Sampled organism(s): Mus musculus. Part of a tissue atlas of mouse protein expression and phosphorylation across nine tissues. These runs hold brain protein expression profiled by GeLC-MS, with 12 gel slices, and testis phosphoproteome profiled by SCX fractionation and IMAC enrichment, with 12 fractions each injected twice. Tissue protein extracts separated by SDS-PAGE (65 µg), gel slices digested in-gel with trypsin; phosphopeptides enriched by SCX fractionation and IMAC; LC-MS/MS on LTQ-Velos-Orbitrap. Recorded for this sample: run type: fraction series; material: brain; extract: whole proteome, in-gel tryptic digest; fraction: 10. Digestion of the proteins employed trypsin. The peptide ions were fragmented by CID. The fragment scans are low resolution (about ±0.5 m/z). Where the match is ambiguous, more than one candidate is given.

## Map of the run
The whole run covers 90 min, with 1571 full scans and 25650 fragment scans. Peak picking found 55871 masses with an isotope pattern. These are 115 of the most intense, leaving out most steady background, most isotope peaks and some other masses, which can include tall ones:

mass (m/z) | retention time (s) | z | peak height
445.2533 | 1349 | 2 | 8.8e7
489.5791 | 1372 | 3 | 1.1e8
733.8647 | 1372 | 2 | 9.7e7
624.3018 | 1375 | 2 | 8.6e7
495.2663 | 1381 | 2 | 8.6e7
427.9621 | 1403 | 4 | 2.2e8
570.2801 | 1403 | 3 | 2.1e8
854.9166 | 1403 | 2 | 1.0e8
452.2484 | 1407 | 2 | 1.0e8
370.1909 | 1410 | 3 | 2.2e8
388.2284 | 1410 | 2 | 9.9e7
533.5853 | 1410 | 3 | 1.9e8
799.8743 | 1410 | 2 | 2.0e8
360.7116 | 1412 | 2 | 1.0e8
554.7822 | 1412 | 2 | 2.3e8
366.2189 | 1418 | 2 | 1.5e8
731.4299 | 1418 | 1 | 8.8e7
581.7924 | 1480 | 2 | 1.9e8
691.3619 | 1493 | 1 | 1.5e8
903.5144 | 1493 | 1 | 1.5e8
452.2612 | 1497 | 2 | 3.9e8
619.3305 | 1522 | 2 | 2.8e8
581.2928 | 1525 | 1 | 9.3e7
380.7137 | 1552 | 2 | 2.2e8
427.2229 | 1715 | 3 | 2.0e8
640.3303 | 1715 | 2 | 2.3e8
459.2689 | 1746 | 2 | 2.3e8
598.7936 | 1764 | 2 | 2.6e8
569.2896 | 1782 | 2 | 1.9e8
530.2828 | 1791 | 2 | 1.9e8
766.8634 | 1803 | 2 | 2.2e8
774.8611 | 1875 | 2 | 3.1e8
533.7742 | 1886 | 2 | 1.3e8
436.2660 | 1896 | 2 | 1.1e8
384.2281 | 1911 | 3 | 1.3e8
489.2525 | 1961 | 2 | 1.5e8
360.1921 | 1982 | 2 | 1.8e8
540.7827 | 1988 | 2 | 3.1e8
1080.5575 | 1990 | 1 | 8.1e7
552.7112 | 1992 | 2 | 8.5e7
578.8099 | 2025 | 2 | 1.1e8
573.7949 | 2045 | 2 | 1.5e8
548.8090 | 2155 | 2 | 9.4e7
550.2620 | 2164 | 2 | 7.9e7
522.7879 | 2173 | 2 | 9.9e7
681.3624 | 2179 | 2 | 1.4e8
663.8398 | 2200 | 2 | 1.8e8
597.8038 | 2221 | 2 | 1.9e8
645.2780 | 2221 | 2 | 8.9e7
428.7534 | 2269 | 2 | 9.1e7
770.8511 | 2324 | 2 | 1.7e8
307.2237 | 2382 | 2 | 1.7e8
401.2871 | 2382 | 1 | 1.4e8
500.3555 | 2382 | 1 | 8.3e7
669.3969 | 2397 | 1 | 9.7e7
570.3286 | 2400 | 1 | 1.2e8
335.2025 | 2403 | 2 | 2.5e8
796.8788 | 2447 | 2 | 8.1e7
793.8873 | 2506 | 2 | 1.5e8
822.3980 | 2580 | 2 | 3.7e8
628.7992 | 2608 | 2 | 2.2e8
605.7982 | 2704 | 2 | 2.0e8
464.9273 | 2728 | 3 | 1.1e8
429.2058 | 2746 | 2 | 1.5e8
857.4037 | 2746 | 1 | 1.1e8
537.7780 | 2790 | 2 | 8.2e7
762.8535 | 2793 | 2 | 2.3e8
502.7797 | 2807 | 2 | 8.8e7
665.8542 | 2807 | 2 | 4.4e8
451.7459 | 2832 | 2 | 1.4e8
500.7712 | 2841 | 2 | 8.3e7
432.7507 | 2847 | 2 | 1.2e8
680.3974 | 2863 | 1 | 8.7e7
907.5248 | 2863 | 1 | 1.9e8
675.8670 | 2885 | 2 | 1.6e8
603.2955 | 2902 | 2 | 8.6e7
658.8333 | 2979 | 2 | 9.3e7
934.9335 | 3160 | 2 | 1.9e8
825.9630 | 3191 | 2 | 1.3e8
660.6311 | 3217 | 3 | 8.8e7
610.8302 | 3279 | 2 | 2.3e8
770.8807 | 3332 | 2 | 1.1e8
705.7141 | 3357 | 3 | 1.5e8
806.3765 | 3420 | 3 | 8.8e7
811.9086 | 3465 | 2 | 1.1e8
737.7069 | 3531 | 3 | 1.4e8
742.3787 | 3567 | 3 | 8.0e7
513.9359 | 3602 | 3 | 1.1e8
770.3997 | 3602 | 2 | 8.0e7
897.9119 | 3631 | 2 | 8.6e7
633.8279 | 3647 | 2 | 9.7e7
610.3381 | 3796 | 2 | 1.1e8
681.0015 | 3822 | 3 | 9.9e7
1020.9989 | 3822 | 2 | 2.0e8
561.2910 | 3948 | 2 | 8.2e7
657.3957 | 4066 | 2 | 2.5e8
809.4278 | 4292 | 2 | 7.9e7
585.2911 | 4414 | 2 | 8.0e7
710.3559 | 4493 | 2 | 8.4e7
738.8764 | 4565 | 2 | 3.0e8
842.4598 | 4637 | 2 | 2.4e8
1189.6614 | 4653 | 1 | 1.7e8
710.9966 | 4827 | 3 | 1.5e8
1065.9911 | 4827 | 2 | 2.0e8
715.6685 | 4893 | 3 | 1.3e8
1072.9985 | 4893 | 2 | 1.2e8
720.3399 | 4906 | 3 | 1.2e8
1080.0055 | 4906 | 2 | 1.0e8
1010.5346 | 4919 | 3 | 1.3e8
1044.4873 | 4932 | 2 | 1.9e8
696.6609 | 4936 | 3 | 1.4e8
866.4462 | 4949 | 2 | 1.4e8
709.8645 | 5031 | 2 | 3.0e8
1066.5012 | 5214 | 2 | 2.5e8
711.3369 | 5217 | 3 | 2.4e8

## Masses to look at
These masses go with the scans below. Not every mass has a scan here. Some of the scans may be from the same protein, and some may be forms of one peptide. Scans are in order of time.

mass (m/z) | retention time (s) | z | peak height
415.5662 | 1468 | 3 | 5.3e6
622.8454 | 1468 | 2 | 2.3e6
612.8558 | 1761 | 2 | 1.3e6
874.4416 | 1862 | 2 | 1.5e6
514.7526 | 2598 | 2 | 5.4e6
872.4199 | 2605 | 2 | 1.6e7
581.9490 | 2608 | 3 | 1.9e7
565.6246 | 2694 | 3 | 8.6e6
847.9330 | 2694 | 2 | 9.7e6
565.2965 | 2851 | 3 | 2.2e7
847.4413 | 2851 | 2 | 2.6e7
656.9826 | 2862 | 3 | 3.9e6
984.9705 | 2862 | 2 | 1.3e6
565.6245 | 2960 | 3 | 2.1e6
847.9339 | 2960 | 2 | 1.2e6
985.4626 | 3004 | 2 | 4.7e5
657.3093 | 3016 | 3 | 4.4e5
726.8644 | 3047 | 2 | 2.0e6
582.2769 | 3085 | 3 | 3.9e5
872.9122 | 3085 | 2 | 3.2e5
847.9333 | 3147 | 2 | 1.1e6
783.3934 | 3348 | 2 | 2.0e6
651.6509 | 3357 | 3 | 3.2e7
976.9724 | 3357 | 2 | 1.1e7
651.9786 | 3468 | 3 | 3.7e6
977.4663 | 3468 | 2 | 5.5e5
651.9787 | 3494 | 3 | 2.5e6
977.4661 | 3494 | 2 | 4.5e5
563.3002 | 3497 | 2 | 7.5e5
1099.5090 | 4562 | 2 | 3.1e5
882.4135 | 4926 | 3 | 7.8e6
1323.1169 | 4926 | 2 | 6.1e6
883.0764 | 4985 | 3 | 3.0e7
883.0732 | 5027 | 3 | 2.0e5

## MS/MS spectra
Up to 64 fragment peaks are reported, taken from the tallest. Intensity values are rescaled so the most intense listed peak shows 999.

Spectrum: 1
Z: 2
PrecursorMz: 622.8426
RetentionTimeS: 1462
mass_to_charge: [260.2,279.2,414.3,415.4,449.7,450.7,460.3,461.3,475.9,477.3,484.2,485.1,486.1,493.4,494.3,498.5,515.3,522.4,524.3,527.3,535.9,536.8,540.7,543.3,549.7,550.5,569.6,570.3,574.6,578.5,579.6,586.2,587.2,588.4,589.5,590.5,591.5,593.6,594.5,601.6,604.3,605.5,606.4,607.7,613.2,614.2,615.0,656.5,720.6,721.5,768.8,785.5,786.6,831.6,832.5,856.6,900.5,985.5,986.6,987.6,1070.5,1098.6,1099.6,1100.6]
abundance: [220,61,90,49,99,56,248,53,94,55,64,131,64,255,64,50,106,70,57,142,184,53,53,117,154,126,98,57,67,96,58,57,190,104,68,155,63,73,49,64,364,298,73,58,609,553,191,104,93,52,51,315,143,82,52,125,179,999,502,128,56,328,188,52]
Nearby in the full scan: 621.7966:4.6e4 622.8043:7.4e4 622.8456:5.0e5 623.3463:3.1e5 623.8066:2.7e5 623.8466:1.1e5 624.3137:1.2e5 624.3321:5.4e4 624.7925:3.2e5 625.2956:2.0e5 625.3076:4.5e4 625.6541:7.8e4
Explained peaks: {"y2 +IK": 260.2, "y4 +AE": 460.3, "y7 +EIE": 831.6, "b3 +RKE": 414.3, "b4 +E": 543.3, "b5 +I": 656.5, "b6 +E": 785.5, "b7 +A": 856.6, "b8 +E": 985.5, "b8(2+)": 493.4, "b9 +I": 1098.6, "a4": 515.3, "y4 13C": 461.3, "b6 13C": 786.6, "y7 13C": 832.5, "b8 13C": 986.6, "b9 13C": 1099.6}
Best candidate: RKEEIEAEIK
Certainty: 90%
Runners-up: none found
From: 26S proteasome non-ATPase regulatory subunit 9 (Psmd9, Q9CR00)

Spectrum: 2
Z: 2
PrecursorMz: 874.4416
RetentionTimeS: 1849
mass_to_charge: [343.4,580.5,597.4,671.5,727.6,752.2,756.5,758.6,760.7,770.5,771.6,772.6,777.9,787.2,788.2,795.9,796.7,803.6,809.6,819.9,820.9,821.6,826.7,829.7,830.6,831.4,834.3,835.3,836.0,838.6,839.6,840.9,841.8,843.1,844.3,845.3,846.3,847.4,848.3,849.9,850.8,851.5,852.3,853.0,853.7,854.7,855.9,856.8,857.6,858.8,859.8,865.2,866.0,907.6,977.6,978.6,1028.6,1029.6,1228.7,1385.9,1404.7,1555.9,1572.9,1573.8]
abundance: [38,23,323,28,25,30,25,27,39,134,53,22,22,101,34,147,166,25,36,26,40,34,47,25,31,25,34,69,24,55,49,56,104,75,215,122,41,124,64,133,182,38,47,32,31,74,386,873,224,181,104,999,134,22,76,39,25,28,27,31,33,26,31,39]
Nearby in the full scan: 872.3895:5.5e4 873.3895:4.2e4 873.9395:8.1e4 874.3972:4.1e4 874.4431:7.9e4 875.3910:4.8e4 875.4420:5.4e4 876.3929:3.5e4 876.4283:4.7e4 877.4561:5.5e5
Explained peaks: nothing assigned
Best candidate: not identified

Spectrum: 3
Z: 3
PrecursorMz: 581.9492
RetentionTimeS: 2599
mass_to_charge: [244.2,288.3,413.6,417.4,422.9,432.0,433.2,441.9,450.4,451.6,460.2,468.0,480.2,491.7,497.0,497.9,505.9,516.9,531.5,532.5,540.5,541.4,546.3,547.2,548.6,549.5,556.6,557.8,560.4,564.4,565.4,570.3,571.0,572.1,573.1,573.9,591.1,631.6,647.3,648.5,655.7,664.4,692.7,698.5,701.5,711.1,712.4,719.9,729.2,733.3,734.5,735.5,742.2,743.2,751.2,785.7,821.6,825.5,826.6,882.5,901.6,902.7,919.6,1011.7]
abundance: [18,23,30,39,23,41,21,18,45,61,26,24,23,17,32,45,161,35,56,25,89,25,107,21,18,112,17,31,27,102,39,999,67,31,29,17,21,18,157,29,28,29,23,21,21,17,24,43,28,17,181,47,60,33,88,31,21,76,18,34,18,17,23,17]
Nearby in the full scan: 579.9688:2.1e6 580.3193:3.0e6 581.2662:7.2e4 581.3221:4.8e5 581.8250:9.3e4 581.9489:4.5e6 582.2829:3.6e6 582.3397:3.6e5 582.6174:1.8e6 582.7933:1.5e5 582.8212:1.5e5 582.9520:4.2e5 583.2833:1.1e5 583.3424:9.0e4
Explained peaks: {"y2 +IR": 288.3, "y3 +E": 417.4, "y4 +E": 546.3, "y5 +T": 647.3, "y6 +S": 734.5, "y7(2+) +Q": 432.0, "y8 +G": 919.6, "y9(2+) +L": 516.9, "y12(2+) +HTM": 701.5, "y13(2+) +V": 751.2, "b2 +NE": 244.2, "b6": 712.4, "b7 +L": 825.5, "b8 +G": 882.5, "b9(2+) +Q": 505.9, "b10(2+) +S": 549.5, "b12(2+) +TE": 664.4, "b14(2+) +EI": 785.7, "b5-NH3": 564.4, "b10-H2O(2+)": 540.5, "y4 13C": 547.2, "b5-NH3 13C": 565.4, "y5 13C": 648.5, "y6 13C": 735.5, "b7 13C": 826.6}
Best candidate: NEVHTMLGQSTEEIR
Certainty: 99%
Runners-up: none found
From: Apolipoprotein E (Apoe, P08226)

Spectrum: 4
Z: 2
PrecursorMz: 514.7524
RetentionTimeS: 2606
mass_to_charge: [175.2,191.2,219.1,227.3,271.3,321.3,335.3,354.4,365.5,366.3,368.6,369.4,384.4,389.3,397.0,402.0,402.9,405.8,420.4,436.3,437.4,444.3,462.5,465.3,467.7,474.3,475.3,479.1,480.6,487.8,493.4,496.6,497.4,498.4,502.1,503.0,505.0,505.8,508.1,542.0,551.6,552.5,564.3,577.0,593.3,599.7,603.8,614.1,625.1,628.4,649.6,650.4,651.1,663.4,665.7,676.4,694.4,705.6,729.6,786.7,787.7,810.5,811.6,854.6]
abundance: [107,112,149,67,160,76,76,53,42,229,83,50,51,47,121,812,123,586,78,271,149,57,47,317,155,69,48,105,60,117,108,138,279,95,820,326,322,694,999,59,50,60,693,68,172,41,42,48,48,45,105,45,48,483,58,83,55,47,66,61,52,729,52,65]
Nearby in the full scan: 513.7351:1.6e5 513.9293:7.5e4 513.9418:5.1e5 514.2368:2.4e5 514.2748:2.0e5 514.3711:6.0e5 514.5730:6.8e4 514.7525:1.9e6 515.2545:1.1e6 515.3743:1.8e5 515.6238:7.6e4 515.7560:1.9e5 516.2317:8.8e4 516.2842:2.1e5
Explained peaks: nothing assigned
Best candidate: none found

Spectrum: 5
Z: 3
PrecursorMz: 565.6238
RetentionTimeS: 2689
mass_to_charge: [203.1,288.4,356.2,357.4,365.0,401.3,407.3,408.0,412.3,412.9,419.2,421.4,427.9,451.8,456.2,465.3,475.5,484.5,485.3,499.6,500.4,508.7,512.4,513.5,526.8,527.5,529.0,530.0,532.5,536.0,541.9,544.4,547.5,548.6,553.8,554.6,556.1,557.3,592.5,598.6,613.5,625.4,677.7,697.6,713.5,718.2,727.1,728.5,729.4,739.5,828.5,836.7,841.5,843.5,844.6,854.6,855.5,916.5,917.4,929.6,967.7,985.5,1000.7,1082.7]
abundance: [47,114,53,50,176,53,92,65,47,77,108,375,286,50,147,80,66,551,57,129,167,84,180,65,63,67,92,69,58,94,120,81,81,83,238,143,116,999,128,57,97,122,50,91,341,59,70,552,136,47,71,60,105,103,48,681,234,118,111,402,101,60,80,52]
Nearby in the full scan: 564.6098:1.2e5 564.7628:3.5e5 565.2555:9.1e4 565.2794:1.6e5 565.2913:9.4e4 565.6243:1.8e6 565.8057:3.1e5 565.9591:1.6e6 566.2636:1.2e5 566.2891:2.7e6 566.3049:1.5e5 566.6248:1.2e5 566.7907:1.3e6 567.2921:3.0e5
Explained peaks: {"y4": 512.4, "y5 +I": 625.4, "y6 +N": 739.5, "y7 +N[Deamidated]": 854.6, "y7(2+)": 427.9, "y8 +I": 967.7, "y8(2+)": 484.5, "y9 +D": 1082.7, "y9(2+)": 541.9, "y10(2+) +L": 598.6, "y12(2+) +QE": 727.1, "b4": 500.4, "b5 +L": 613.5, "b6 +D": 728.5, "b6(2+)": 365.0, "b7 +I": 841.5, "b7(2+)": 421.4, "b9(2+) +N[Deamidated]N": 536.0, "b10(2+) +I": 592.5, "y8-H2O(2+)": 475.5, "b7-H2O(2+)": 412.3, "y4 13C": 513.5, "b6 13C": 729.4, "y7 13C": 855.5}
Best candidate: NKQELDIN[Deamidated]NITTYK
Certainty: 85%
Runners-up: NKQELDINN[Deamidated]ITTYK, probability 15%
From: Calbindin (Calb1, P12658)

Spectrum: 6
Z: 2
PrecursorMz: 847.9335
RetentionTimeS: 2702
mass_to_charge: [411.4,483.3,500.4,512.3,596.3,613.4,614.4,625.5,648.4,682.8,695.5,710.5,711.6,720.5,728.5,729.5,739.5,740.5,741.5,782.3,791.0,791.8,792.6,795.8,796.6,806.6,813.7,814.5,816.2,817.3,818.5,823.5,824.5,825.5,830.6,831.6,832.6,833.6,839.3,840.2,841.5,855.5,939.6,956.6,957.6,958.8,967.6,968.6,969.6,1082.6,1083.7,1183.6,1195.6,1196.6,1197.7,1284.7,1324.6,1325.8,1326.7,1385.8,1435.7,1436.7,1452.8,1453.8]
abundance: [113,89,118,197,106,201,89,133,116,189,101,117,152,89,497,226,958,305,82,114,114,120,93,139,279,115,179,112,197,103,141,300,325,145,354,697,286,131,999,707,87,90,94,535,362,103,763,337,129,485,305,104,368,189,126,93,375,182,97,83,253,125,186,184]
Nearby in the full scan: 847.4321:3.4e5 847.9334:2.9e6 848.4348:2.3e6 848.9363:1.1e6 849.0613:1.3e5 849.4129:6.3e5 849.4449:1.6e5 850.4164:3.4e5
Same neutral mass as scan 5, in a different charge state and at about the same time. Shared peaks include scan 5's b5, b6, b7, y4, y5, y6, y8 and y9.
Explained peaks: {"y4": 512.3, "y5 +I": 625.5, "y6 +N": 739.5, "y8 +IN[Deamidated]": 967.6, "y9 +D": 1082.6, "y10 +L": 1195.6, "y11 +E": 1324.6, "y12 +Q": 1452.8, "y13(2+) +K": 791.0, "b4": 500.4, "b5 +L": 613.4, "b6 +D": 728.5, "b7 +I": 841.5, "b8 +N[Deamidated]": 956.6, "b10 +NI": 1183.6, "b11 +T": 1284.7, "b12 +T": 1385.8, "y12-NH3": 1435.7, "b4-NH3": 483.3, "b6-H2O": 710.5, "b7-H2O": 823.5, "precursor-H2O(2+)": 839.3, "b5 13C": 614.4, "b6 13C": 729.5, "y6 13C": 740.5, "b8 13C": 957.6, "y8 13C": 968.6, "y9 13C": 1083.7, "y10 13C": 1196.6, "y11 13C": 1325.8, "y12-NH3 13C": 1436.7, "y12 13C": 1453.8}
Best candidate: NKQELDIN[Deamidated]NITTYK
Certainty: 95%
Runners-up: none found
From: Calbindin (Calb1, P12658)

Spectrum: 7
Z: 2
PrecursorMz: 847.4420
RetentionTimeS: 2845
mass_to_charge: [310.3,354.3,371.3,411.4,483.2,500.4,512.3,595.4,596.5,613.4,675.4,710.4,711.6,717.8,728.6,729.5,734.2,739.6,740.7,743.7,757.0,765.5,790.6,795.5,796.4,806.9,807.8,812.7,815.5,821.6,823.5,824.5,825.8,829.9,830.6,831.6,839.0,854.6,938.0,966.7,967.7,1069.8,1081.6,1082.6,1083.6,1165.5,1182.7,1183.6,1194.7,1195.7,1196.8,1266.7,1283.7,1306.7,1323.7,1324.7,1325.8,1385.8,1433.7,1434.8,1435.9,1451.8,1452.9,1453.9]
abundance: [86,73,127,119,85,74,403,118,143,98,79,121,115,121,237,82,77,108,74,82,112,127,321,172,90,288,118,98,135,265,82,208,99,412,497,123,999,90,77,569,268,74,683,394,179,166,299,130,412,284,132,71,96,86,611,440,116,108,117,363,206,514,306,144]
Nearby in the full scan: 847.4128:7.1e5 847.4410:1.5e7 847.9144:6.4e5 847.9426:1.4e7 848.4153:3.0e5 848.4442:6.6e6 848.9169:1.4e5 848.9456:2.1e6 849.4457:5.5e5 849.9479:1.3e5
Against scan 5, the neutral mass is about 0.98 Da lighter. The peaks in common include scan 5's b4, b5, b6, y4 and y6.
Explained peaks: {"y2 +YK": 310.3, "y3 +T": 411.4, "y4 +T": 512.3, "y6 +NI": 739.6, "y8 +IN": 966.7, "y9 +D": 1081.6, "y10 +L": 1194.7, "y11 +E": 1323.7, "y12 +Q": 1451.8, "y13(2+) +K": 790.6, "b3 +NKQ": 371.3, "b4 +E": 500.4, "b5 +L": 613.4, "b6 +D": 728.6, "b9 +INN": 1069.8, "b10 +I": 1182.7, "b11 +T": 1283.7, "y11-NH3": 1306.7, "y12-NH3": 1434.8, "b3-NH3": 354.3, "b4-NH3": 483.2, "b5-H2O": 595.4, "b5-NH3": 596.5, "b6-H2O": 710.4, "b7-H2O": 823.5, "b7-NH3": 824.5, "b11-NH3": 1266.7, "b6 13C": 729.5, "y8 13C": 967.7, "y9 13C": 1082.6, "b10 13C": 1183.6, "y10 13C": 1195.7, "y11 13C": 1324.7, "y12-NH3 13C": 1435.9, "y12 13C": 1452.9}
Best candidate: NKQELDINNITTYK
Certainty: 99%
Runners-up: none found
From: Calbindin (Calb1, P12658)

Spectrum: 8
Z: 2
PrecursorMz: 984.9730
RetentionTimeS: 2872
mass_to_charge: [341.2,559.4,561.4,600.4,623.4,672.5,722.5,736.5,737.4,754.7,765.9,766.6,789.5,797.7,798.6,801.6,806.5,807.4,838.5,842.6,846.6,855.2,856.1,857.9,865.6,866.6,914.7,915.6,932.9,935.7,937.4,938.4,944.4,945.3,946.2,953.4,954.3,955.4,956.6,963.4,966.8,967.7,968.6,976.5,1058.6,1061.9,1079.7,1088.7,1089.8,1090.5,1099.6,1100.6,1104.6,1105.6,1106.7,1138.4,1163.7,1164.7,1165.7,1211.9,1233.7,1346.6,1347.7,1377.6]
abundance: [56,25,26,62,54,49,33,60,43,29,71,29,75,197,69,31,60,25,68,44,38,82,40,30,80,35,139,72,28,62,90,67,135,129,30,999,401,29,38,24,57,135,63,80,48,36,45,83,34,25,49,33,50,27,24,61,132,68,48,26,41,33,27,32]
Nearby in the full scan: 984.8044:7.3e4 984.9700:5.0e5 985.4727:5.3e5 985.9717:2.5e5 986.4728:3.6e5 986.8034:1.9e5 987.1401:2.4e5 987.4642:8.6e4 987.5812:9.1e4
Explained peaks: {"y5": 623.4, "y6 +L": 736.5, "y7 +E": 865.6, "y10 +GKL": 1163.7, "y14(2+)": 797.7, "y15(2+) +D": 855.2, "b7": 806.5, "b10 +GKL": 1104.6, "b11 +E": 1233.7, "b12 +L": 1346.6, "y9-H2O": 1088.7, "b5-H2O": 559.4, "b7-NH3": 789.5, "b7 13C": 807.4, "y7 13C": 866.6, "b10 13C": 1105.6, "y10 13C": 1164.7, "b12 13C": 1347.7}
Best candidate: LFDSNNDGKLELTEM[Oxidation]AR
Certainty: 90%
Runners-up: none found
From: Calbindin (Calb1, P12658)

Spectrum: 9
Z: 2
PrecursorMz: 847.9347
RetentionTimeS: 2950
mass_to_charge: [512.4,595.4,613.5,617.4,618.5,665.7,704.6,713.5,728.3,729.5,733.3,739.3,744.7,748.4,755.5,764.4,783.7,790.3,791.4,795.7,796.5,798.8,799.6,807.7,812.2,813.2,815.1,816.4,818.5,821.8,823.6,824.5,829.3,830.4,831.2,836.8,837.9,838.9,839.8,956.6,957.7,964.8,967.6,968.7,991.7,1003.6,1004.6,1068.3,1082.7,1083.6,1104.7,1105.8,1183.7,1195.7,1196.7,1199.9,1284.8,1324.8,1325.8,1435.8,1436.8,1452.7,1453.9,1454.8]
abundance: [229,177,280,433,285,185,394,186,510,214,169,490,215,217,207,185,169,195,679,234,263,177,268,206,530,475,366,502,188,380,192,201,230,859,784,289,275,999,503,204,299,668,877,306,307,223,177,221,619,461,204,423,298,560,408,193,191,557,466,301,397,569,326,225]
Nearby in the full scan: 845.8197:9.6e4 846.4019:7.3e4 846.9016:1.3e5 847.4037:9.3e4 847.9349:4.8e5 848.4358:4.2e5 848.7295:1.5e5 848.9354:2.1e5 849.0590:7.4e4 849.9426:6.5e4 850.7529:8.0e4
Same precursor as scan 6, but 4 min later. The peaks in common include scan 6's y4, y6, y8, y9, y10, y11, y12 and y13(2+).
Explained peaks: {"y4": 512.4, "y6 +NI": 739.3, "y8 +IN[Deamidated]": 967.6, "y9 +D": 1082.7, "y10 +L": 1195.7, "y11 +E": 1324.8, "y12 +Q": 1452.7, "y13(2+) +K": 791.4, "b5": 613.5, "b6 +D": 728.3, "b8 +IN[Deamidated]": 956.6, "b10 +NI": 1183.7, "b11 +T": 1284.8, "b5-H2O": 595.4, "b7-H2O": 823.6, "b7-NH3": 824.5, "precursor-H2O(2+)": 838.9, "y8 13C": 968.7, "y9 13C": 1083.6, "y10 13C": 1196.7, "y11 13C": 1325.8, "y12 13C": 1453.9}
Best candidate: NKQELDIN[Deamidated]NITTYK
Certainty: 98%
Runners-up: none found
From: Calbindin (Calb1, P12658)

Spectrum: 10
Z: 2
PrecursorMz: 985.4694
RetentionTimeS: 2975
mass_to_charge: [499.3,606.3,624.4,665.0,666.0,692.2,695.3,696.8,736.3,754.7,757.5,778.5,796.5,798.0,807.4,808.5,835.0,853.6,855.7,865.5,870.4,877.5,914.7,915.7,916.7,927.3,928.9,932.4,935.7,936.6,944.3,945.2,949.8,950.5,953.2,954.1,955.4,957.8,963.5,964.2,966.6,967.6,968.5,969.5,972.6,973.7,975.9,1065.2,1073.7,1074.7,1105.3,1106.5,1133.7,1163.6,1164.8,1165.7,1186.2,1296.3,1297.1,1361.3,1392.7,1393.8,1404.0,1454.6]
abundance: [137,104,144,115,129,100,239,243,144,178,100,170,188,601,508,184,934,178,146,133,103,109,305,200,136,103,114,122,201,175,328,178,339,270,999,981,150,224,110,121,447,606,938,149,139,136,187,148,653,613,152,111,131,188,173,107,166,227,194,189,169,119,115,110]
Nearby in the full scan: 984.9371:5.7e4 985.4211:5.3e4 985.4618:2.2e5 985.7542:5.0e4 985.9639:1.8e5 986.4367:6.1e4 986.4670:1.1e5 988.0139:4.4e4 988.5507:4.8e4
Compared with scan 8, the neutral mass is about 0.99 Da heavier. Shared peaks include that scan's y6, y7, y10, y14(2+) and y15(2+).
Explained peaks: {"y6": 736.3, "y7 +E": 865.5, "y10 +GKL": 1163.6, "y12 +ND": 1392.7, "y12(2+)": 696.8, "y14(2+) +SN[Deamidated]": 798.0, "y15(2+) +D": 855.7, "y16(2+) +F": 928.9, "b6": 692.2, "b7 +D": 807.4, "y5-NH3": 606.3, "b7 13C": 808.5, "y10 13C": 1164.8, "y12 13C": 1393.8}
Best candidate: LFDSN[Deamidated]NDGKLELTEM[Oxidation]AR
Certainty: 90%
Runners-up: LFDSNN[Deamidated]DGKLELTEM[Oxidation]AR, probability 5%
From: Calbindin (Calb1, P12658)

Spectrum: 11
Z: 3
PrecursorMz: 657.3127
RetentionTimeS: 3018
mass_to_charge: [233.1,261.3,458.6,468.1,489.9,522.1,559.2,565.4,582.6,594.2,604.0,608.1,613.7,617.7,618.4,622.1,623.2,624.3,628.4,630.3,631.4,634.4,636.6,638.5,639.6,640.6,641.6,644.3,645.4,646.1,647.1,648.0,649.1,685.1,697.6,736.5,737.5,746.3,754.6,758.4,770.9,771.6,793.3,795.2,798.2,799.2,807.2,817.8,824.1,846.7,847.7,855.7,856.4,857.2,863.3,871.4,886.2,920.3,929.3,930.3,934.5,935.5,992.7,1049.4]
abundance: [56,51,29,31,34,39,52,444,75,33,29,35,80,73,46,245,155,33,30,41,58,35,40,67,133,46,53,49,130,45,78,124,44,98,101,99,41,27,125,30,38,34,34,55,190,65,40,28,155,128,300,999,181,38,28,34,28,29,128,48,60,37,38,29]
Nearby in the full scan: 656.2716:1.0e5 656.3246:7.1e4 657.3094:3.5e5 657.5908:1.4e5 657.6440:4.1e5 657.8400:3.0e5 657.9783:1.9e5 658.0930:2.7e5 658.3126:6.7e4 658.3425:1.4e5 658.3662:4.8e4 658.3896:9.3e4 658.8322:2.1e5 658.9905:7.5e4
Same neutral mass as scan 10, in a different charge state. A modification may sit on another residue here, which would move the fragments between the two sites. Recurring here: that scan's b7, y6, y14(2+), y15(2+) and y16(2+).
Explained peaks: {"y4": 522.1, "y6 +LT": 736.5, "y8(2+) +LE": 489.9, "y10(2+) +GK": 582.6, "y11(2+) +D": 639.6, "y12(2+) +N[Deamidated]": 697.6, "y13(2+) +N": 754.6, "y14(2+) +S": 798.2, "y15(2+) +D": 855.7, "y16(2+) +F": 929.3, "b7": 807.2, "a2": 233.1, "y15-H2O(2+) or y15-NH3(2+)": 846.7, "y6 13C": 737.5}
Best candidate: LFDSNN[Deamidated]DGKLELTEM[Oxidation]AR
Certainty: 90%
Runners-up: LFDSN[Deamidated]NDGKLELTEM[Oxidation]AR, probability 5%
From: Calbindin (Calb1, P12658)

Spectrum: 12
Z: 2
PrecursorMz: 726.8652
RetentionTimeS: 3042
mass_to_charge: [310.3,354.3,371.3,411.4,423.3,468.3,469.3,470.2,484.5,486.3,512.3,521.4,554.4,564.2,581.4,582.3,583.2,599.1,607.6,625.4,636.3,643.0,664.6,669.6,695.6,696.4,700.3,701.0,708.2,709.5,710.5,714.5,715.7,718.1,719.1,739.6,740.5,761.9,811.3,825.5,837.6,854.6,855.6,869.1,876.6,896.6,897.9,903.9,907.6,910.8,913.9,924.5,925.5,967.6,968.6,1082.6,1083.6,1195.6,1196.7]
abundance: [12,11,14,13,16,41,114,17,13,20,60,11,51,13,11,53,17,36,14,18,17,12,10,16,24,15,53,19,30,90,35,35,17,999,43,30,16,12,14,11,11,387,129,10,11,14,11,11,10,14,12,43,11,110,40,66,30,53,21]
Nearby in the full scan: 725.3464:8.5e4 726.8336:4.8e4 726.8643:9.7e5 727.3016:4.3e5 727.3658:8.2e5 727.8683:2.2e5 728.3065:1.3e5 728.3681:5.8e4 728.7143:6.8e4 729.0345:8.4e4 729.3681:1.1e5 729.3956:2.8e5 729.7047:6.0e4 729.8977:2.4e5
Relative to scan 5, this peptide measures about 242.13 Da lighter. Shared peaks include scan 5's y4, y6, y7, y8 and y9. Shifted by that mass: that scan's b6 to 486.3 (b4 here).
Explained peaks: {"y4": 512.3, "y6 +NI": 739.6, "y7 +N[Deamidated]": 854.6, "y8 +I": 967.6, "y9 +D": 1082.6, "y10 +L": 1195.6, "b4": 486.3, "b6 +IN[Deamidated]": 714.5, "b4-H2O": 468.3, "b4-NH3": 469.3, "b5-NH3": 582.3, "b8-NH3": 924.5, "precursor-H2O(2+)": 718.1, "b4-NH3 13C": 470.2, "b5-NH3 13C": 583.2, "y6 13C": 740.5, "y7 13C": 855.6, "b8-NH3 13C": 925.5, "y8 13C": 968.6, "y9 13C": 1083.6, "y10 13C": 1196.7}
Best candidate: QELDIN[Deamidated]NITTYK
Certainty: 60%
Runners-up: QELDINN[Deamidated]ITTYK, probability 40%
From: Calbindin (Calb1, P12658)

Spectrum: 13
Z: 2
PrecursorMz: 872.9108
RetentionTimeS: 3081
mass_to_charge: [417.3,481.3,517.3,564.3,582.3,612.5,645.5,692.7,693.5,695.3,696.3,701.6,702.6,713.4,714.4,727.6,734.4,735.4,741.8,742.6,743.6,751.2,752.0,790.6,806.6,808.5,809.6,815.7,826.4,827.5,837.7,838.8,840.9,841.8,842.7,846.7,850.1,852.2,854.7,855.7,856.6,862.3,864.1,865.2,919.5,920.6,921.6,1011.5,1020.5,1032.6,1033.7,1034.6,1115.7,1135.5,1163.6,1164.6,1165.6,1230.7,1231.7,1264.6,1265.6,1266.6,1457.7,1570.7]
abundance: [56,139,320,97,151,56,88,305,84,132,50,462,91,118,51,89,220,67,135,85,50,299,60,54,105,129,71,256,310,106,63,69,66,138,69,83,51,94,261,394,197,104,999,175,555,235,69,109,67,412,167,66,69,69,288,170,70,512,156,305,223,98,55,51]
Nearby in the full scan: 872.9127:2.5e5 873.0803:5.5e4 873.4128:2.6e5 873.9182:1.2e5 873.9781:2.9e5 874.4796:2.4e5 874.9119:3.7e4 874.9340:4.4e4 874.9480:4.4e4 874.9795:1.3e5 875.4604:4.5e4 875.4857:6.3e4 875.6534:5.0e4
Compared with scan 3, the neutral mass is about 0.98 Da heavier. Shared peaks include scan 3's y3, y6, y8, y12(2+) and y13(2+).
Explained peaks: {"y3 +EIR": 417.3, "y6 +STE": 734.4, "y7 +Q": 862.3, "y8 +G": 919.5, "y9 +L": 1032.6, "y10 +M": 1163.6, "y11 +T": 1264.6, "y12(2+) +H": 701.6, "y13(2+) +V": 751.2, "y14(2+) +E": 815.7, "b4": 481.3, "b5 +T": 582.3, "b6 +M": 713.4, "b7 +L": 826.4, "b9 +GQ": 1011.5, "b13": 1457.7, "b14 +I": 1570.7, "y14-H2O(2+)": 806.6, "b5-H2O": 564.3, "b6-H2O": 695.3, "b7-H2O": 808.5, "precursor-H2O(2+)": 864.1, "b6 13C": 714.4, "y6 13C": 735.4, "b7-H2O 13C": 809.6, "b7 13C": 827.5, "y8 13C": 920.6, "y9 13C": 1033.7, "y10 13C": 1164.6, "y11 13C": 1265.6}
Best candidate: N[Deamidated]EVHTMLGQSTEEIR
Certainty: 90%
Runners-up: none found
From: Apolipoprotein E (Apoe, P08226)

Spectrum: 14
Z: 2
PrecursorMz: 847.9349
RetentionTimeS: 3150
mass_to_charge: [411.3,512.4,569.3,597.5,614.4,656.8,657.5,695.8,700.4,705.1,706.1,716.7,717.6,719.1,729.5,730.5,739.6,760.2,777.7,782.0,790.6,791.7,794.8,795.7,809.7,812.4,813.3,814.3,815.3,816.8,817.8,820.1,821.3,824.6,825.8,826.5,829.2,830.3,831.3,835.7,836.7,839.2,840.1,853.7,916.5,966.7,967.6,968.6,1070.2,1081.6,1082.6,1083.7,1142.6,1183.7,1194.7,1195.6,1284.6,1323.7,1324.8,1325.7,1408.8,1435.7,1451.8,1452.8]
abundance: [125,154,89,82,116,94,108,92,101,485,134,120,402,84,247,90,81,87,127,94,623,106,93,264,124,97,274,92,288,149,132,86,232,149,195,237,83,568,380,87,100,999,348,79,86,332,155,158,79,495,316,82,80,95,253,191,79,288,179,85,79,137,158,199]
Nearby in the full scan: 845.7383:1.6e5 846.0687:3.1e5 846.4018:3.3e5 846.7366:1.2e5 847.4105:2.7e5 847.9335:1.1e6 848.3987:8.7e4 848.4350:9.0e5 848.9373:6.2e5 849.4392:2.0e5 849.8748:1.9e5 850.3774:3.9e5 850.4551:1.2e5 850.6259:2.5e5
Same precursor as scan 9, but 3 min later. A modification may sit on another residue here, which would move the fragments between the two sites. Recurring here: scan 9's b10, b11, y4 and y6.
Explained peaks: {"y3 +TYK": 411.3, "y4 +T": 512.4, "y6 +NI": 739.6, "y7 +N": 853.7, "y8 +I": 966.7, "y9 +D": 1081.6, "y10 +L": 1194.7, "y11 +E": 1323.7, "y12 +Q": 1451.8, "y13(2+) +K": 790.6, "b5": 614.4, "b6 +D": 729.5, "b10": 1183.7, "b11 +T": 1284.6, "y12-H2O(2+)": 717.6, "b7-H2O": 824.6, "precursor-H2O(2+)": 839.2, "b6 13C": 730.5, "y8 13C": 967.6, "y9 13C": 1082.6, "y10 13C": 1195.6, "y11 13C": 1324.8}
Best candidate: N[Deamidated]KQELDINNITTYK
Certainty: 60%
Runners-up: NKQ[Deamidated]ELDINNITTYK, probability 35%
From: Calbindin (Calb1, P12658)

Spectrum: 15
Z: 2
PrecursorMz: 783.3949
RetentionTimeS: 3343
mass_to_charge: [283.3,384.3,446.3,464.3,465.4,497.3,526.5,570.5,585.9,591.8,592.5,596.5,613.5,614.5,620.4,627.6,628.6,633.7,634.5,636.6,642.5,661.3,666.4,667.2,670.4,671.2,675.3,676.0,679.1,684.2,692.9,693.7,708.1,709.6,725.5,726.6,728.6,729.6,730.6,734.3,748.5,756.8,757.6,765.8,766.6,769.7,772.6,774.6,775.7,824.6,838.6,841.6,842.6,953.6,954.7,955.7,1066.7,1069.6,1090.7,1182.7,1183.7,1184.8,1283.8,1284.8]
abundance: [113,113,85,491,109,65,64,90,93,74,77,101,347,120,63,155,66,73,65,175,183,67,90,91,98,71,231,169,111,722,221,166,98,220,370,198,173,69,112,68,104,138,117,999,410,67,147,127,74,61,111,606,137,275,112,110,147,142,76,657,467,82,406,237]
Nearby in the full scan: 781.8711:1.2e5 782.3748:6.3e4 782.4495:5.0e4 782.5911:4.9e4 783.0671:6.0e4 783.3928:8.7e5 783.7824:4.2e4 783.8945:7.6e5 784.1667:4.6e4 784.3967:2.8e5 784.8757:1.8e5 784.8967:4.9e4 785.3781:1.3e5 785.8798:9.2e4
Relative to scan 7, the neutral mass is about 128.09 Da lighter. Recurring here: that scan's b5, b6, b9, b10 and b11. Shifted by that mass: scan 7's y3 to 283.3 (y2 here), y4 to 384.3 (y3 here), y8 to 838.6 (y7 here), y9 to 953.6 (y8 here), y10 to 1066.7 (y9 here).
Explained peaks: {"y2 +TY": 283.3, "y3 +T": 384.3, "y4 +I": 497.3, "y6 +NN": 725.5, "y7 +I": 838.6, "y8 +D": 953.6, "y9 +L": 1066.7, "b5": 613.5, "b6 +D": 728.6, "b7 +I": 841.6, "b9 +NN": 1069.6, "b10 +I": 1182.7, "b10(2+)": 591.8, "b11 +T": 1283.8, "b11(2+)": 642.5, "b5-NH3": 596.5, "b7-NH3": 824.6, "precursor-H2O(2+)": 774.6, "b5 13C": 614.5, "b6 13C": 729.6, "b7 13C": 842.6, "y8 13C": 954.7, "b10 13C": 1183.7, "b11 13C": 1284.8}
Best candidate: NKQELDINNITTY
Certainty: 99%
Runners-up: none found
From: Calbindin (Calb1, P12658)

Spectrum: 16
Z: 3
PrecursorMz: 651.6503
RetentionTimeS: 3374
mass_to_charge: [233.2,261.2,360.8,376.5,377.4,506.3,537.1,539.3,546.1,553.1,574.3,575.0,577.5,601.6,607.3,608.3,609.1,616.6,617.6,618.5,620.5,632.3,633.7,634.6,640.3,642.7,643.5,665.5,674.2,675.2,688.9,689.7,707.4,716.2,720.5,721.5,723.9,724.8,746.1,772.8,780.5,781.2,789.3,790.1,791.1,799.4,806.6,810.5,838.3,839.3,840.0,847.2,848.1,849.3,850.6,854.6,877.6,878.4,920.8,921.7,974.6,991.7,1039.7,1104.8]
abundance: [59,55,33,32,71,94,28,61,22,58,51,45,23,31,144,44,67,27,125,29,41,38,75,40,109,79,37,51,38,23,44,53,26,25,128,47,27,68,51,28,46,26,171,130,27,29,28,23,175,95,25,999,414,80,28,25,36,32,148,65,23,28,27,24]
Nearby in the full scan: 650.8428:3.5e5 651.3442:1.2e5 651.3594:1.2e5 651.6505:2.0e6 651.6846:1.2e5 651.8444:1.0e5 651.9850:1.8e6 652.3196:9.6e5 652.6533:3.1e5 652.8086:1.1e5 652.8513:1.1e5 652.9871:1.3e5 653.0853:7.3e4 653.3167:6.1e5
Against scan 8, the neutral mass is about 16.00 Da lighter. Shifted by that mass, divided by the ion's charge: scan 8's y5 to 607.3, y6 to 720.5, y15(2+) to 847.2.
Explained peaks: {"y4": 506.3, "y5 +T": 607.3, "y6 +L": 720.5, "y9(2+) +KLE": 546.1, "y12(2+) +NDG": 688.9, "y13(2+) +N": 746.1, "y15(2+) +DS": 847.2, "y16(2+) +F": 920.8, "b2 +LF": 261.2, "b11(2+)": 617.6, "b15(2+)": 854.6, "a2": 233.2, "y5 13C": 608.3, "y6 13C": 721.5}
Best candidate: LFDSNNDGKLELTEMAR
Certainty: 99%
Runners-up: none found
From: Calbindin (Calb1, P12658)

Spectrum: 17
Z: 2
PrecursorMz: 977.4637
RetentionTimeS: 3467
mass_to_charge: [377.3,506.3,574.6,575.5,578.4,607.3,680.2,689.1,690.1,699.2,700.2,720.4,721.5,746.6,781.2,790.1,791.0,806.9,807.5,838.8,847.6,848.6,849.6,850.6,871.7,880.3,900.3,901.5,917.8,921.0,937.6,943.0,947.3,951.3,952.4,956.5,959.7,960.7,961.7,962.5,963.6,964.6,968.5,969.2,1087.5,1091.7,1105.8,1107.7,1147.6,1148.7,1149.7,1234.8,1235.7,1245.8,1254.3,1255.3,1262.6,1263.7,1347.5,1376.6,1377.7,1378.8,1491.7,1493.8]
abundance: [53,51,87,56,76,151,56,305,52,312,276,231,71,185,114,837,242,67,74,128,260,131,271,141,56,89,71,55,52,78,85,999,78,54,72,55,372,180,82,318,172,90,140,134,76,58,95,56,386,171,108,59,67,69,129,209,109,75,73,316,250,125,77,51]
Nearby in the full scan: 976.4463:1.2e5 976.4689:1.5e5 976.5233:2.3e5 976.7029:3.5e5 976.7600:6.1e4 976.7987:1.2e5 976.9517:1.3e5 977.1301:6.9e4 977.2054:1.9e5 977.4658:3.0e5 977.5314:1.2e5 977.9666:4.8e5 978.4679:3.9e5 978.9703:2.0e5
Relative to scan 16, the neutral mass is about 0.98 Da heavier. Shared peaks include scan 16's y4, y5, y6, y12(2+), y15(2+) and y16(2+).
Explained peaks: {"y3 +MAR": 377.3, "y4 +E": 506.3, "y5 +T": 607.3, "y6 +L": 720.4, "y7 +E": 849.6, "y8 +L": 962.5, "y10 +GK": 1147.6, "y10(2+)": 574.6, "y11 +D": 1262.6, "y12 +N": 1376.6, "y12(2+)": 689.1, "y13 +N[Deamidated]": 1491.7, "y13(2+)": 746.6, "y14(2+) +S": 790.1, "y15(2+) +D": 847.6, "y16(2+) +F": 921.0, "b5": 578.4, "b7 +ND": 807.5, "b11": 1234.8, "b12 +L": 1347.5, "y11-NH3": 1245.8, "b10-H2O": 1087.5, "precursor-H2O(2+)": 968.5, "y6 13C": 721.5, "y7 13C": 850.6, "y8 13C": 963.6, "y10 13C": 1148.7, "y11 13C": 1263.7, "y12 13C": 1377.7}
Best candidate: LFDSN[Deamidated]NDGKLELTEMAR
Certainty: 90%
Runners-up: LFDSNN[Deamidated]DGKLELTEMAR, probability 10%
From: Calbindin (Calb1, P12658)

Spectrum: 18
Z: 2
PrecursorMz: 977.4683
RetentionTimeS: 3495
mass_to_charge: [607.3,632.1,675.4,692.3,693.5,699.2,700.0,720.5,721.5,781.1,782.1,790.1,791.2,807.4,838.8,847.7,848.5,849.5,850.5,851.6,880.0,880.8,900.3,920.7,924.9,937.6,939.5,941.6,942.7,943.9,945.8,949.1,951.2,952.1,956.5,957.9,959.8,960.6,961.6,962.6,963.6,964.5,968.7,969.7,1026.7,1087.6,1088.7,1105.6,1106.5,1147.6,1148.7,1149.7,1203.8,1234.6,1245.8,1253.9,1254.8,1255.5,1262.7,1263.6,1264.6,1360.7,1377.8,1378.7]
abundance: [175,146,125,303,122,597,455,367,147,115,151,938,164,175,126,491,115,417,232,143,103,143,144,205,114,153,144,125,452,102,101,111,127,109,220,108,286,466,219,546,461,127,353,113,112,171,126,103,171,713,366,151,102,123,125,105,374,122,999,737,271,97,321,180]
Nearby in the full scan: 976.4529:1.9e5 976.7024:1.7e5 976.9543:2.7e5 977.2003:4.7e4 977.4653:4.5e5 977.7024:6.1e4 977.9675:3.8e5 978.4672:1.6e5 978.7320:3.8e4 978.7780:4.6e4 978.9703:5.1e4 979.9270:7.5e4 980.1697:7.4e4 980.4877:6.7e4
The same precursor as scan 17 and at about the same time. A modification may sit on another residue here, which would move the fragments between the two sites. Recurring here: that scan's y5, y6, y7, y8, y10, y11, y14(2+) and y15(2+).
Explained peaks: {"y5": 607.3, "y6 +L": 720.5, "y7 +E": 849.5, "y8 +L": 962.6, "y10 +GK": 1147.6, "y11 +D": 1262.7, "y11(2+)": 632.1, "y12 +N[Deamidated]": 1377.8, "y14(2+) +SN": 790.1, "y15(2+) +D": 847.7, "b6": 692.3, "b7 +D": 807.4, "b10 +GKL": 1105.6, "b11 +E": 1234.6, "y12-NH3": 1360.7, "b6-NH3": 675.4, "b10-H2O": 1087.6, "precursor-H2O(2+)": 968.7, "b6 13C": 693.5, "y6 13C": 721.5, "y7 13C": 850.5, "b10-H2O 13C": 1088.7, "y10 13C": 1148.7, "y11 13C": 1263.6, "y12 13C": 1378.7}
Best candidate: LFDSNN[Deamidated]DGKLELTEMAR
Certainty: 98%
Runners-up: none found
From: Calbindin (Calb1, P12658)

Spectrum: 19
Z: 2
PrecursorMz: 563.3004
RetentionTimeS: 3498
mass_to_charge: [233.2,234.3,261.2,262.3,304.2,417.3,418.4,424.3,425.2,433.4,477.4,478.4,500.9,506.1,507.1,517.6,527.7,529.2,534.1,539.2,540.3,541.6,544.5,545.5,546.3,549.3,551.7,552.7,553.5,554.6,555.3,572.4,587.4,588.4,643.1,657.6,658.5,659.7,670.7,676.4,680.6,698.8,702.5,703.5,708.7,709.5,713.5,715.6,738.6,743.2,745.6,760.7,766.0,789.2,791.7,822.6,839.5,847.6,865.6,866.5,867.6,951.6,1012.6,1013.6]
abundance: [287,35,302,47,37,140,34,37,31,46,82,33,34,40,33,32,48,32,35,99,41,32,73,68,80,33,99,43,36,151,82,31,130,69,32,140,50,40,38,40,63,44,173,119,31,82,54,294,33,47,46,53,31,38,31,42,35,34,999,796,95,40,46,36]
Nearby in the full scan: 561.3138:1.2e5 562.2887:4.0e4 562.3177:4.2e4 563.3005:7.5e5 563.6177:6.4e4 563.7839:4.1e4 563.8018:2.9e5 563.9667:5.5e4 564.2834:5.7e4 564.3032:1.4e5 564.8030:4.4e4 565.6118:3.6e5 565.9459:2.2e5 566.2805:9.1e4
Explained peaks: {"y2 +ER": 304.2, "y3 +L": 417.3, "y5 +GI": 587.4, "y6 +D": 702.5, "y7 +Y": 865.6, "y8 +F": 1012.6, "b2 +IF": 261.2, "b3 +Y": 424.3, "b4 +D": 539.2, "b6 +GI": 709.5, "b7 +L": 822.6, "b8 +E": 951.6, "y7-H2O": 847.6, "a2": 233.2, "precursor-H2O(2+)": 554.6, "y3 13C": 418.4, "b4 13C": 540.3, "y8 13C": 1013.6}
Best candidate: IFYDGILER
Certainty: 99%
Runners-up: none found
From: N-acetylaspartate synthetase (Nat8l, Q3UGX3)

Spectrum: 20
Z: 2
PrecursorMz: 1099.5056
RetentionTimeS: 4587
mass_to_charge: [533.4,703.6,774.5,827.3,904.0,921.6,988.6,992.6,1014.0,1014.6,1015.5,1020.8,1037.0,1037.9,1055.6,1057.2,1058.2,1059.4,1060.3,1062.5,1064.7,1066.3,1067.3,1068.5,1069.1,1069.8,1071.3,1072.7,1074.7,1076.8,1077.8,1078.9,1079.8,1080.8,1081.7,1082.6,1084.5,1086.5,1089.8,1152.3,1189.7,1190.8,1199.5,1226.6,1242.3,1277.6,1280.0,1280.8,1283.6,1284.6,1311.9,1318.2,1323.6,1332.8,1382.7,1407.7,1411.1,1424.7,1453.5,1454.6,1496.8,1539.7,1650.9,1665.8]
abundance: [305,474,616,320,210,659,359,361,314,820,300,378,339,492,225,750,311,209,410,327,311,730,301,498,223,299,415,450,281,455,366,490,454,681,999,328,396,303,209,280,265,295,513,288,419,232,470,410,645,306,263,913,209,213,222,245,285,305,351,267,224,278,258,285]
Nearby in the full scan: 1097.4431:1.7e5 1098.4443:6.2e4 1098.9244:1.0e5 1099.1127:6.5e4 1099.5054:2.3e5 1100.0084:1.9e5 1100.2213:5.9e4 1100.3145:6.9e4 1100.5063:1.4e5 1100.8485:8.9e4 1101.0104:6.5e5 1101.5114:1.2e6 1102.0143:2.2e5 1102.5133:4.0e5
Explained peaks: {"y5": 533.4, "y7 +GL": 703.6, "y8 +A": 774.5, "y9 +F": 921.6, "y10 +A": 992.6, "y12 +C[Carbamidomethyl]M": 1283.6, "y13 +V": 1382.7, "y14 +N": 1496.8, "b11": 1277.6, "b12 +F": 1424.7, "b15 +AGL": 1665.8, "b10-NH3": 1189.7, "b12-NH3": 1407.7, "y12 13C": 1284.6}
Best candidate: IC[Propionamide]ALDDNVC[Carbamidomethyl]MAFAGLTADAR
Certainty: 35%
Runners-up: none of these, probability 65%
From: Proteasome subunit alpha type-7 (Psma7, Q9Z2U0), if the peptide is right

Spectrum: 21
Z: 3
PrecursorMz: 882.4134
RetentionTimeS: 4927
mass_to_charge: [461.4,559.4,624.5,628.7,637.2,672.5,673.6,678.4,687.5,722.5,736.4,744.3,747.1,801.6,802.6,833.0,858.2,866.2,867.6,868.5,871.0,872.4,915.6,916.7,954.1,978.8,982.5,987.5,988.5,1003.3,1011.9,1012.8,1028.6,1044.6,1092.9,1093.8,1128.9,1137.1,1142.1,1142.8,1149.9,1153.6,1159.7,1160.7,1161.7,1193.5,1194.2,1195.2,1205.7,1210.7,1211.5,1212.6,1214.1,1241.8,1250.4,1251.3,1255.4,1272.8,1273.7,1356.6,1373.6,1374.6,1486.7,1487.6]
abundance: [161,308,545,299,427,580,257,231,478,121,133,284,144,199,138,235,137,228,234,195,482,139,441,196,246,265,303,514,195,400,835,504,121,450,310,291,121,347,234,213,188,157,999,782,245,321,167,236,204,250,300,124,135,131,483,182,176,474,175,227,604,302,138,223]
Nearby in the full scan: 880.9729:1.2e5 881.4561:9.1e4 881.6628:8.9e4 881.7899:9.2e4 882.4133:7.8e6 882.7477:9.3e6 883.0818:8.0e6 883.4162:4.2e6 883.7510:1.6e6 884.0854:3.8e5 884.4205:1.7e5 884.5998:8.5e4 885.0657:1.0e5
Explained peaks: {"y5": 559.4, "y6 +L": 672.5, "y8 +NE": 915.6, "y9 +E": 1044.6, "y10 +D": 1159.7, "y11 +I": 1272.8, "y11(2+)": 637.2, "y13(2+) +GY": 747.1, "y17(2+)": 954.1, "y18(2+) +D": 1011.9, "y19(2+) +Y": 1092.9, "y20(2+) +L": 1149.9, "y21(2+) +E": 1214.1, "b4": 461.4, "b5 +Y": 624.5, "b7 +DQ": 867.6, "b8 +D": 982.5, "b10 +GN": 1153.6, "b11 +G": 1210.7, "b12 +Y": 1373.6, "b12(2+)": 687.5, "b13 +I": 1486.7, "b15(2+) +DE": 866.2, "b17(2+) +NE": 987.5, "b20(2+) +LDA": 1137.1, "b21(2+) +L": 1193.5, "b22(2+) +L": 1250.4, "b12-NH3": 1356.6, "b12-H2O(2+)": 678.4, "y7 or b14(2+)": 801.6, "y6 13C": 673.6, "y8 13C": 916.7, "y10 13C": 1160.7, "y11 13C": 1273.7, "b12 13C": 1374.6}
Best candidate: AFELYDQDGNGYIDENELDALLK
Certainty: 99%
Runners-up: none found
From: Calbindin (Calb1, P12658)

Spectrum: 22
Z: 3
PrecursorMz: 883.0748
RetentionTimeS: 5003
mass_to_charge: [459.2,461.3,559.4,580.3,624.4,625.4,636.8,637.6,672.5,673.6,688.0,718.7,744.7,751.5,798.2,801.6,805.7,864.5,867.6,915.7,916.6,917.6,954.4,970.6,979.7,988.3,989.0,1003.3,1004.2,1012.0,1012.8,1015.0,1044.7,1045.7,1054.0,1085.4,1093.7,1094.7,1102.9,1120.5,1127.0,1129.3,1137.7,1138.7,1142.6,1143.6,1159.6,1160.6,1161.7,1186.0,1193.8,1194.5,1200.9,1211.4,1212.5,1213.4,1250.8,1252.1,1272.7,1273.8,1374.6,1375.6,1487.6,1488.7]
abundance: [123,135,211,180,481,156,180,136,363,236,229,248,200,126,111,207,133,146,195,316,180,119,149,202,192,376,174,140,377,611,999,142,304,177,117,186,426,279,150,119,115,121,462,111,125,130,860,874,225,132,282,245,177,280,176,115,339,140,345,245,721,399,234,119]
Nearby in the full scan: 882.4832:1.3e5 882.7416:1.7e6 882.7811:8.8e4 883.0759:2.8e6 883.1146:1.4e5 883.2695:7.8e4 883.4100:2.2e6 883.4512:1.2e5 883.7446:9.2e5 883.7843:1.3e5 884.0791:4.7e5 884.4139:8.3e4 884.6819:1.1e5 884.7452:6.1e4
Explained peaks: {"y5": 559.4, "y6 +L": 672.5, "y7 +E": 801.6, "y8 +N": 915.7, "y10 +DE": 1159.6, "y10(2+)": 580.3, "y11 +I": 1272.7, "y11(2+)": 636.8, "y12(2+) +Y": 718.7, "y18(2+)": 1012.0, "y19(2+) +Y": 1093.7, "b4": 461.3, "b5 +Y": 624.4, "b7 +DQ": 867.6, "b11": 1211.4, "b12 +Y": 1374.6, "b12(2+)": 688.0, "b13 +I": 1487.6, "b13(2+)": 744.7, "b17(2+)": 988.3, "b20(2+) +LDA": 1137.7, "b22(2+) +LL": 1250.8, "y10-NH3": 1142.6, "y17(2+) or a8": 954.4, "y9 or b18(2+)": 1044.7, "b5 13C": 625.4, "y8 13C": 916.6, "b11 13C": 1212.5, "y11 13C": 1273.8, "b12 13C": 1375.6, "b13 13C": 1488.7}
Best candidate: AFELYDQDGN[Deamidated]GYIDENELDALLK via the M+1 peak
Certainty: 85%
Runners-up: none of these, probability 15%
From: Calbindin (Calb1, P12658)

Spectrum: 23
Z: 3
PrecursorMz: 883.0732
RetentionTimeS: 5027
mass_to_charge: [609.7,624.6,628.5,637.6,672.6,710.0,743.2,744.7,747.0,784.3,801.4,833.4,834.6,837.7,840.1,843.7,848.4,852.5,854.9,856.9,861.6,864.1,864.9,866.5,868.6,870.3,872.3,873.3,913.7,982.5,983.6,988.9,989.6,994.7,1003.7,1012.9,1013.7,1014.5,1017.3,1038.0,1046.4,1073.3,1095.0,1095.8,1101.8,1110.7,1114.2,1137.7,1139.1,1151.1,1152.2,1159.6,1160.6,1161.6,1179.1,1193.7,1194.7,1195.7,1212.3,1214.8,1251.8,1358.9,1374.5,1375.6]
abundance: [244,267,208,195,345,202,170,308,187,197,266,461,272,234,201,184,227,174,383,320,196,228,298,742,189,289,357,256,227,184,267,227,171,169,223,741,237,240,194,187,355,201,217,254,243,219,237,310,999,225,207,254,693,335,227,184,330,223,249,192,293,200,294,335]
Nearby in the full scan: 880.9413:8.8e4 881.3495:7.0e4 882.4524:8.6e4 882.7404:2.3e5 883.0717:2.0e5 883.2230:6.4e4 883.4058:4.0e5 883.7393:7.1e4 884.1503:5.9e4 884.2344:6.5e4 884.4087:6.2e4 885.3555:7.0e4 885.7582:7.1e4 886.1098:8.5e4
Against scan 21, the neutral mass is about 1.98 Da heavier. The peaks in common include that scan's b8, b15(2+), y6 and y11(2+).
Explained peaks: {"y6": 672.6, "y7 +E": 801.4, "y10 +DEN[Deamidated]": 1160.6, "y11(2+) +I": 637.6, "y15(2+)": 833.4, "y18(2+) +DQD": 1012.9, "b8": 982.5, "b12": 1374.5, "b13(2+) +I": 744.7, "b15(2+) +DE": 866.5, "b21(2+)": 1194.7, "y10 13C": 1161.6}
Best candidate: AFELYDQDGN[Deamidated]GYIDEN[Deamidated]ELDALLK
Certainty: 50%
Runners-up: none of these, probability 50%
From: Calbindin (Calb1, P12658), if the peptide is right

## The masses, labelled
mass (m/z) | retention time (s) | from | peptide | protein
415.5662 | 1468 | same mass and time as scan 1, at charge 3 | RKEEIEAEIK | Psmd9
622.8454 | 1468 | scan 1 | RKEEIEAEIK | Psmd9
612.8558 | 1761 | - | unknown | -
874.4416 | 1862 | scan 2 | unknown | -
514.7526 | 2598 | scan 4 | unknown | -
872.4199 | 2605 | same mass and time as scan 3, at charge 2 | NEVHTMLGQSTEEIR | Apoe
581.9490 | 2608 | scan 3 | NEVHTMLGQSTEEIR | Apoe
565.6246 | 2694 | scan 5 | NKQELDIN[Deamidated]NITTYK (site uncertain) | Calb1
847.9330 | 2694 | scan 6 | NKQELDIN[Deamidated]NITTYK | Calb1
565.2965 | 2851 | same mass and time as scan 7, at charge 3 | NKQELDINNITTYK | Calb1
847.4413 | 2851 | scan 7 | NKQELDINNITTYK | Calb1
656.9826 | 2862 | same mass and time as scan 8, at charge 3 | LFDSNNDGKLELTEM[Oxidation]AR | Calb1
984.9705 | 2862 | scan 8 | LFDSNNDGKLELTEM[Oxidation]AR | Calb1
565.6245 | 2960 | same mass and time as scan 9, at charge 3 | NKQELDIN[Deamidated]NITTYK | Calb1
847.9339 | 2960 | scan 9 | NKQELDIN[Deamidated]NITTYK | Calb1
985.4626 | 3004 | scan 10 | LFDSN[Deamidated]NDGKLELTEM[Oxidation]AR (site uncertain) | Calb1
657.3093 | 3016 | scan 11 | LFDSNN[Deamidated]DGKLELTEM[Oxidation]AR (site uncertain) | Calb1
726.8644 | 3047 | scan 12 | QELDIN[Deamidated]NITTYK (site uncertain) | Calb1
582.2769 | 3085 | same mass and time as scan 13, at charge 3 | N[Deamidated]EVHTMLGQSTEEIR | Apoe
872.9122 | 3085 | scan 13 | N[Deamidated]EVHTMLGQSTEEIR | Apoe
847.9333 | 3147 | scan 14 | N[Deamidated]KQELDINNITTYK (site uncertain) | Calb1
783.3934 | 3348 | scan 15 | NKQELDINNITTY | Calb1
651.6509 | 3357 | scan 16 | LFDSNNDGKLELTEMAR | Calb1
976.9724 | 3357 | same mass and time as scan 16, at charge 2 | LFDSNNDGKLELTEMAR | Calb1
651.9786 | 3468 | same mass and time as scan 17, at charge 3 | LFDSN[Deamidated]NDGKLELTEMAR (site uncertain) | Calb1
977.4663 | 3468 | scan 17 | LFDSN[Deamidated]NDGKLELTEMAR (site uncertain) | Calb1
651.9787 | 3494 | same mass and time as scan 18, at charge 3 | LFDSNN[Deamidated]DGKLELTEMAR | Calb1
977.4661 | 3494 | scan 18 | LFDSNN[Deamidated]DGKLELTEMAR | Calb1
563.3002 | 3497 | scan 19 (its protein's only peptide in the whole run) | IFYDGILER | Nat8l (rests on one peptide)
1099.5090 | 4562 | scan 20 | IC[Propionamide]ALDDNVC[Carbamidomethyl]MAFAGLTADAR (only a guess) | Psma7, if the peptide is right
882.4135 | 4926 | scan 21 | AFELYDQDGNGYIDENELDALLK | Calb1
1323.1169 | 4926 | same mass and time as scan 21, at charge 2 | AFELYDQDGNGYIDENELDALLK | Calb1
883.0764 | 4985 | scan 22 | AFELYDQDGN[Deamidated]GYIDENELDALLK via the M+1 peak | Calb1
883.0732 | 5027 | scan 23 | AFELYDQDGN[Deamidated]GYIDEN[Deamidated]ELDALLK (uncertain) | Calb1, if the peptide is right

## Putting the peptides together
- Scans 5, 6, 7, 8, 9, 10, 11, 12, 14, 15, 16, 17, 18, 21 and 22: 5 peptides of Calbindin (Calb1, P12658). These scans cover residues 153-169, 194-216 and 222-235 of its 261 residues. Scan 23 may belong here too.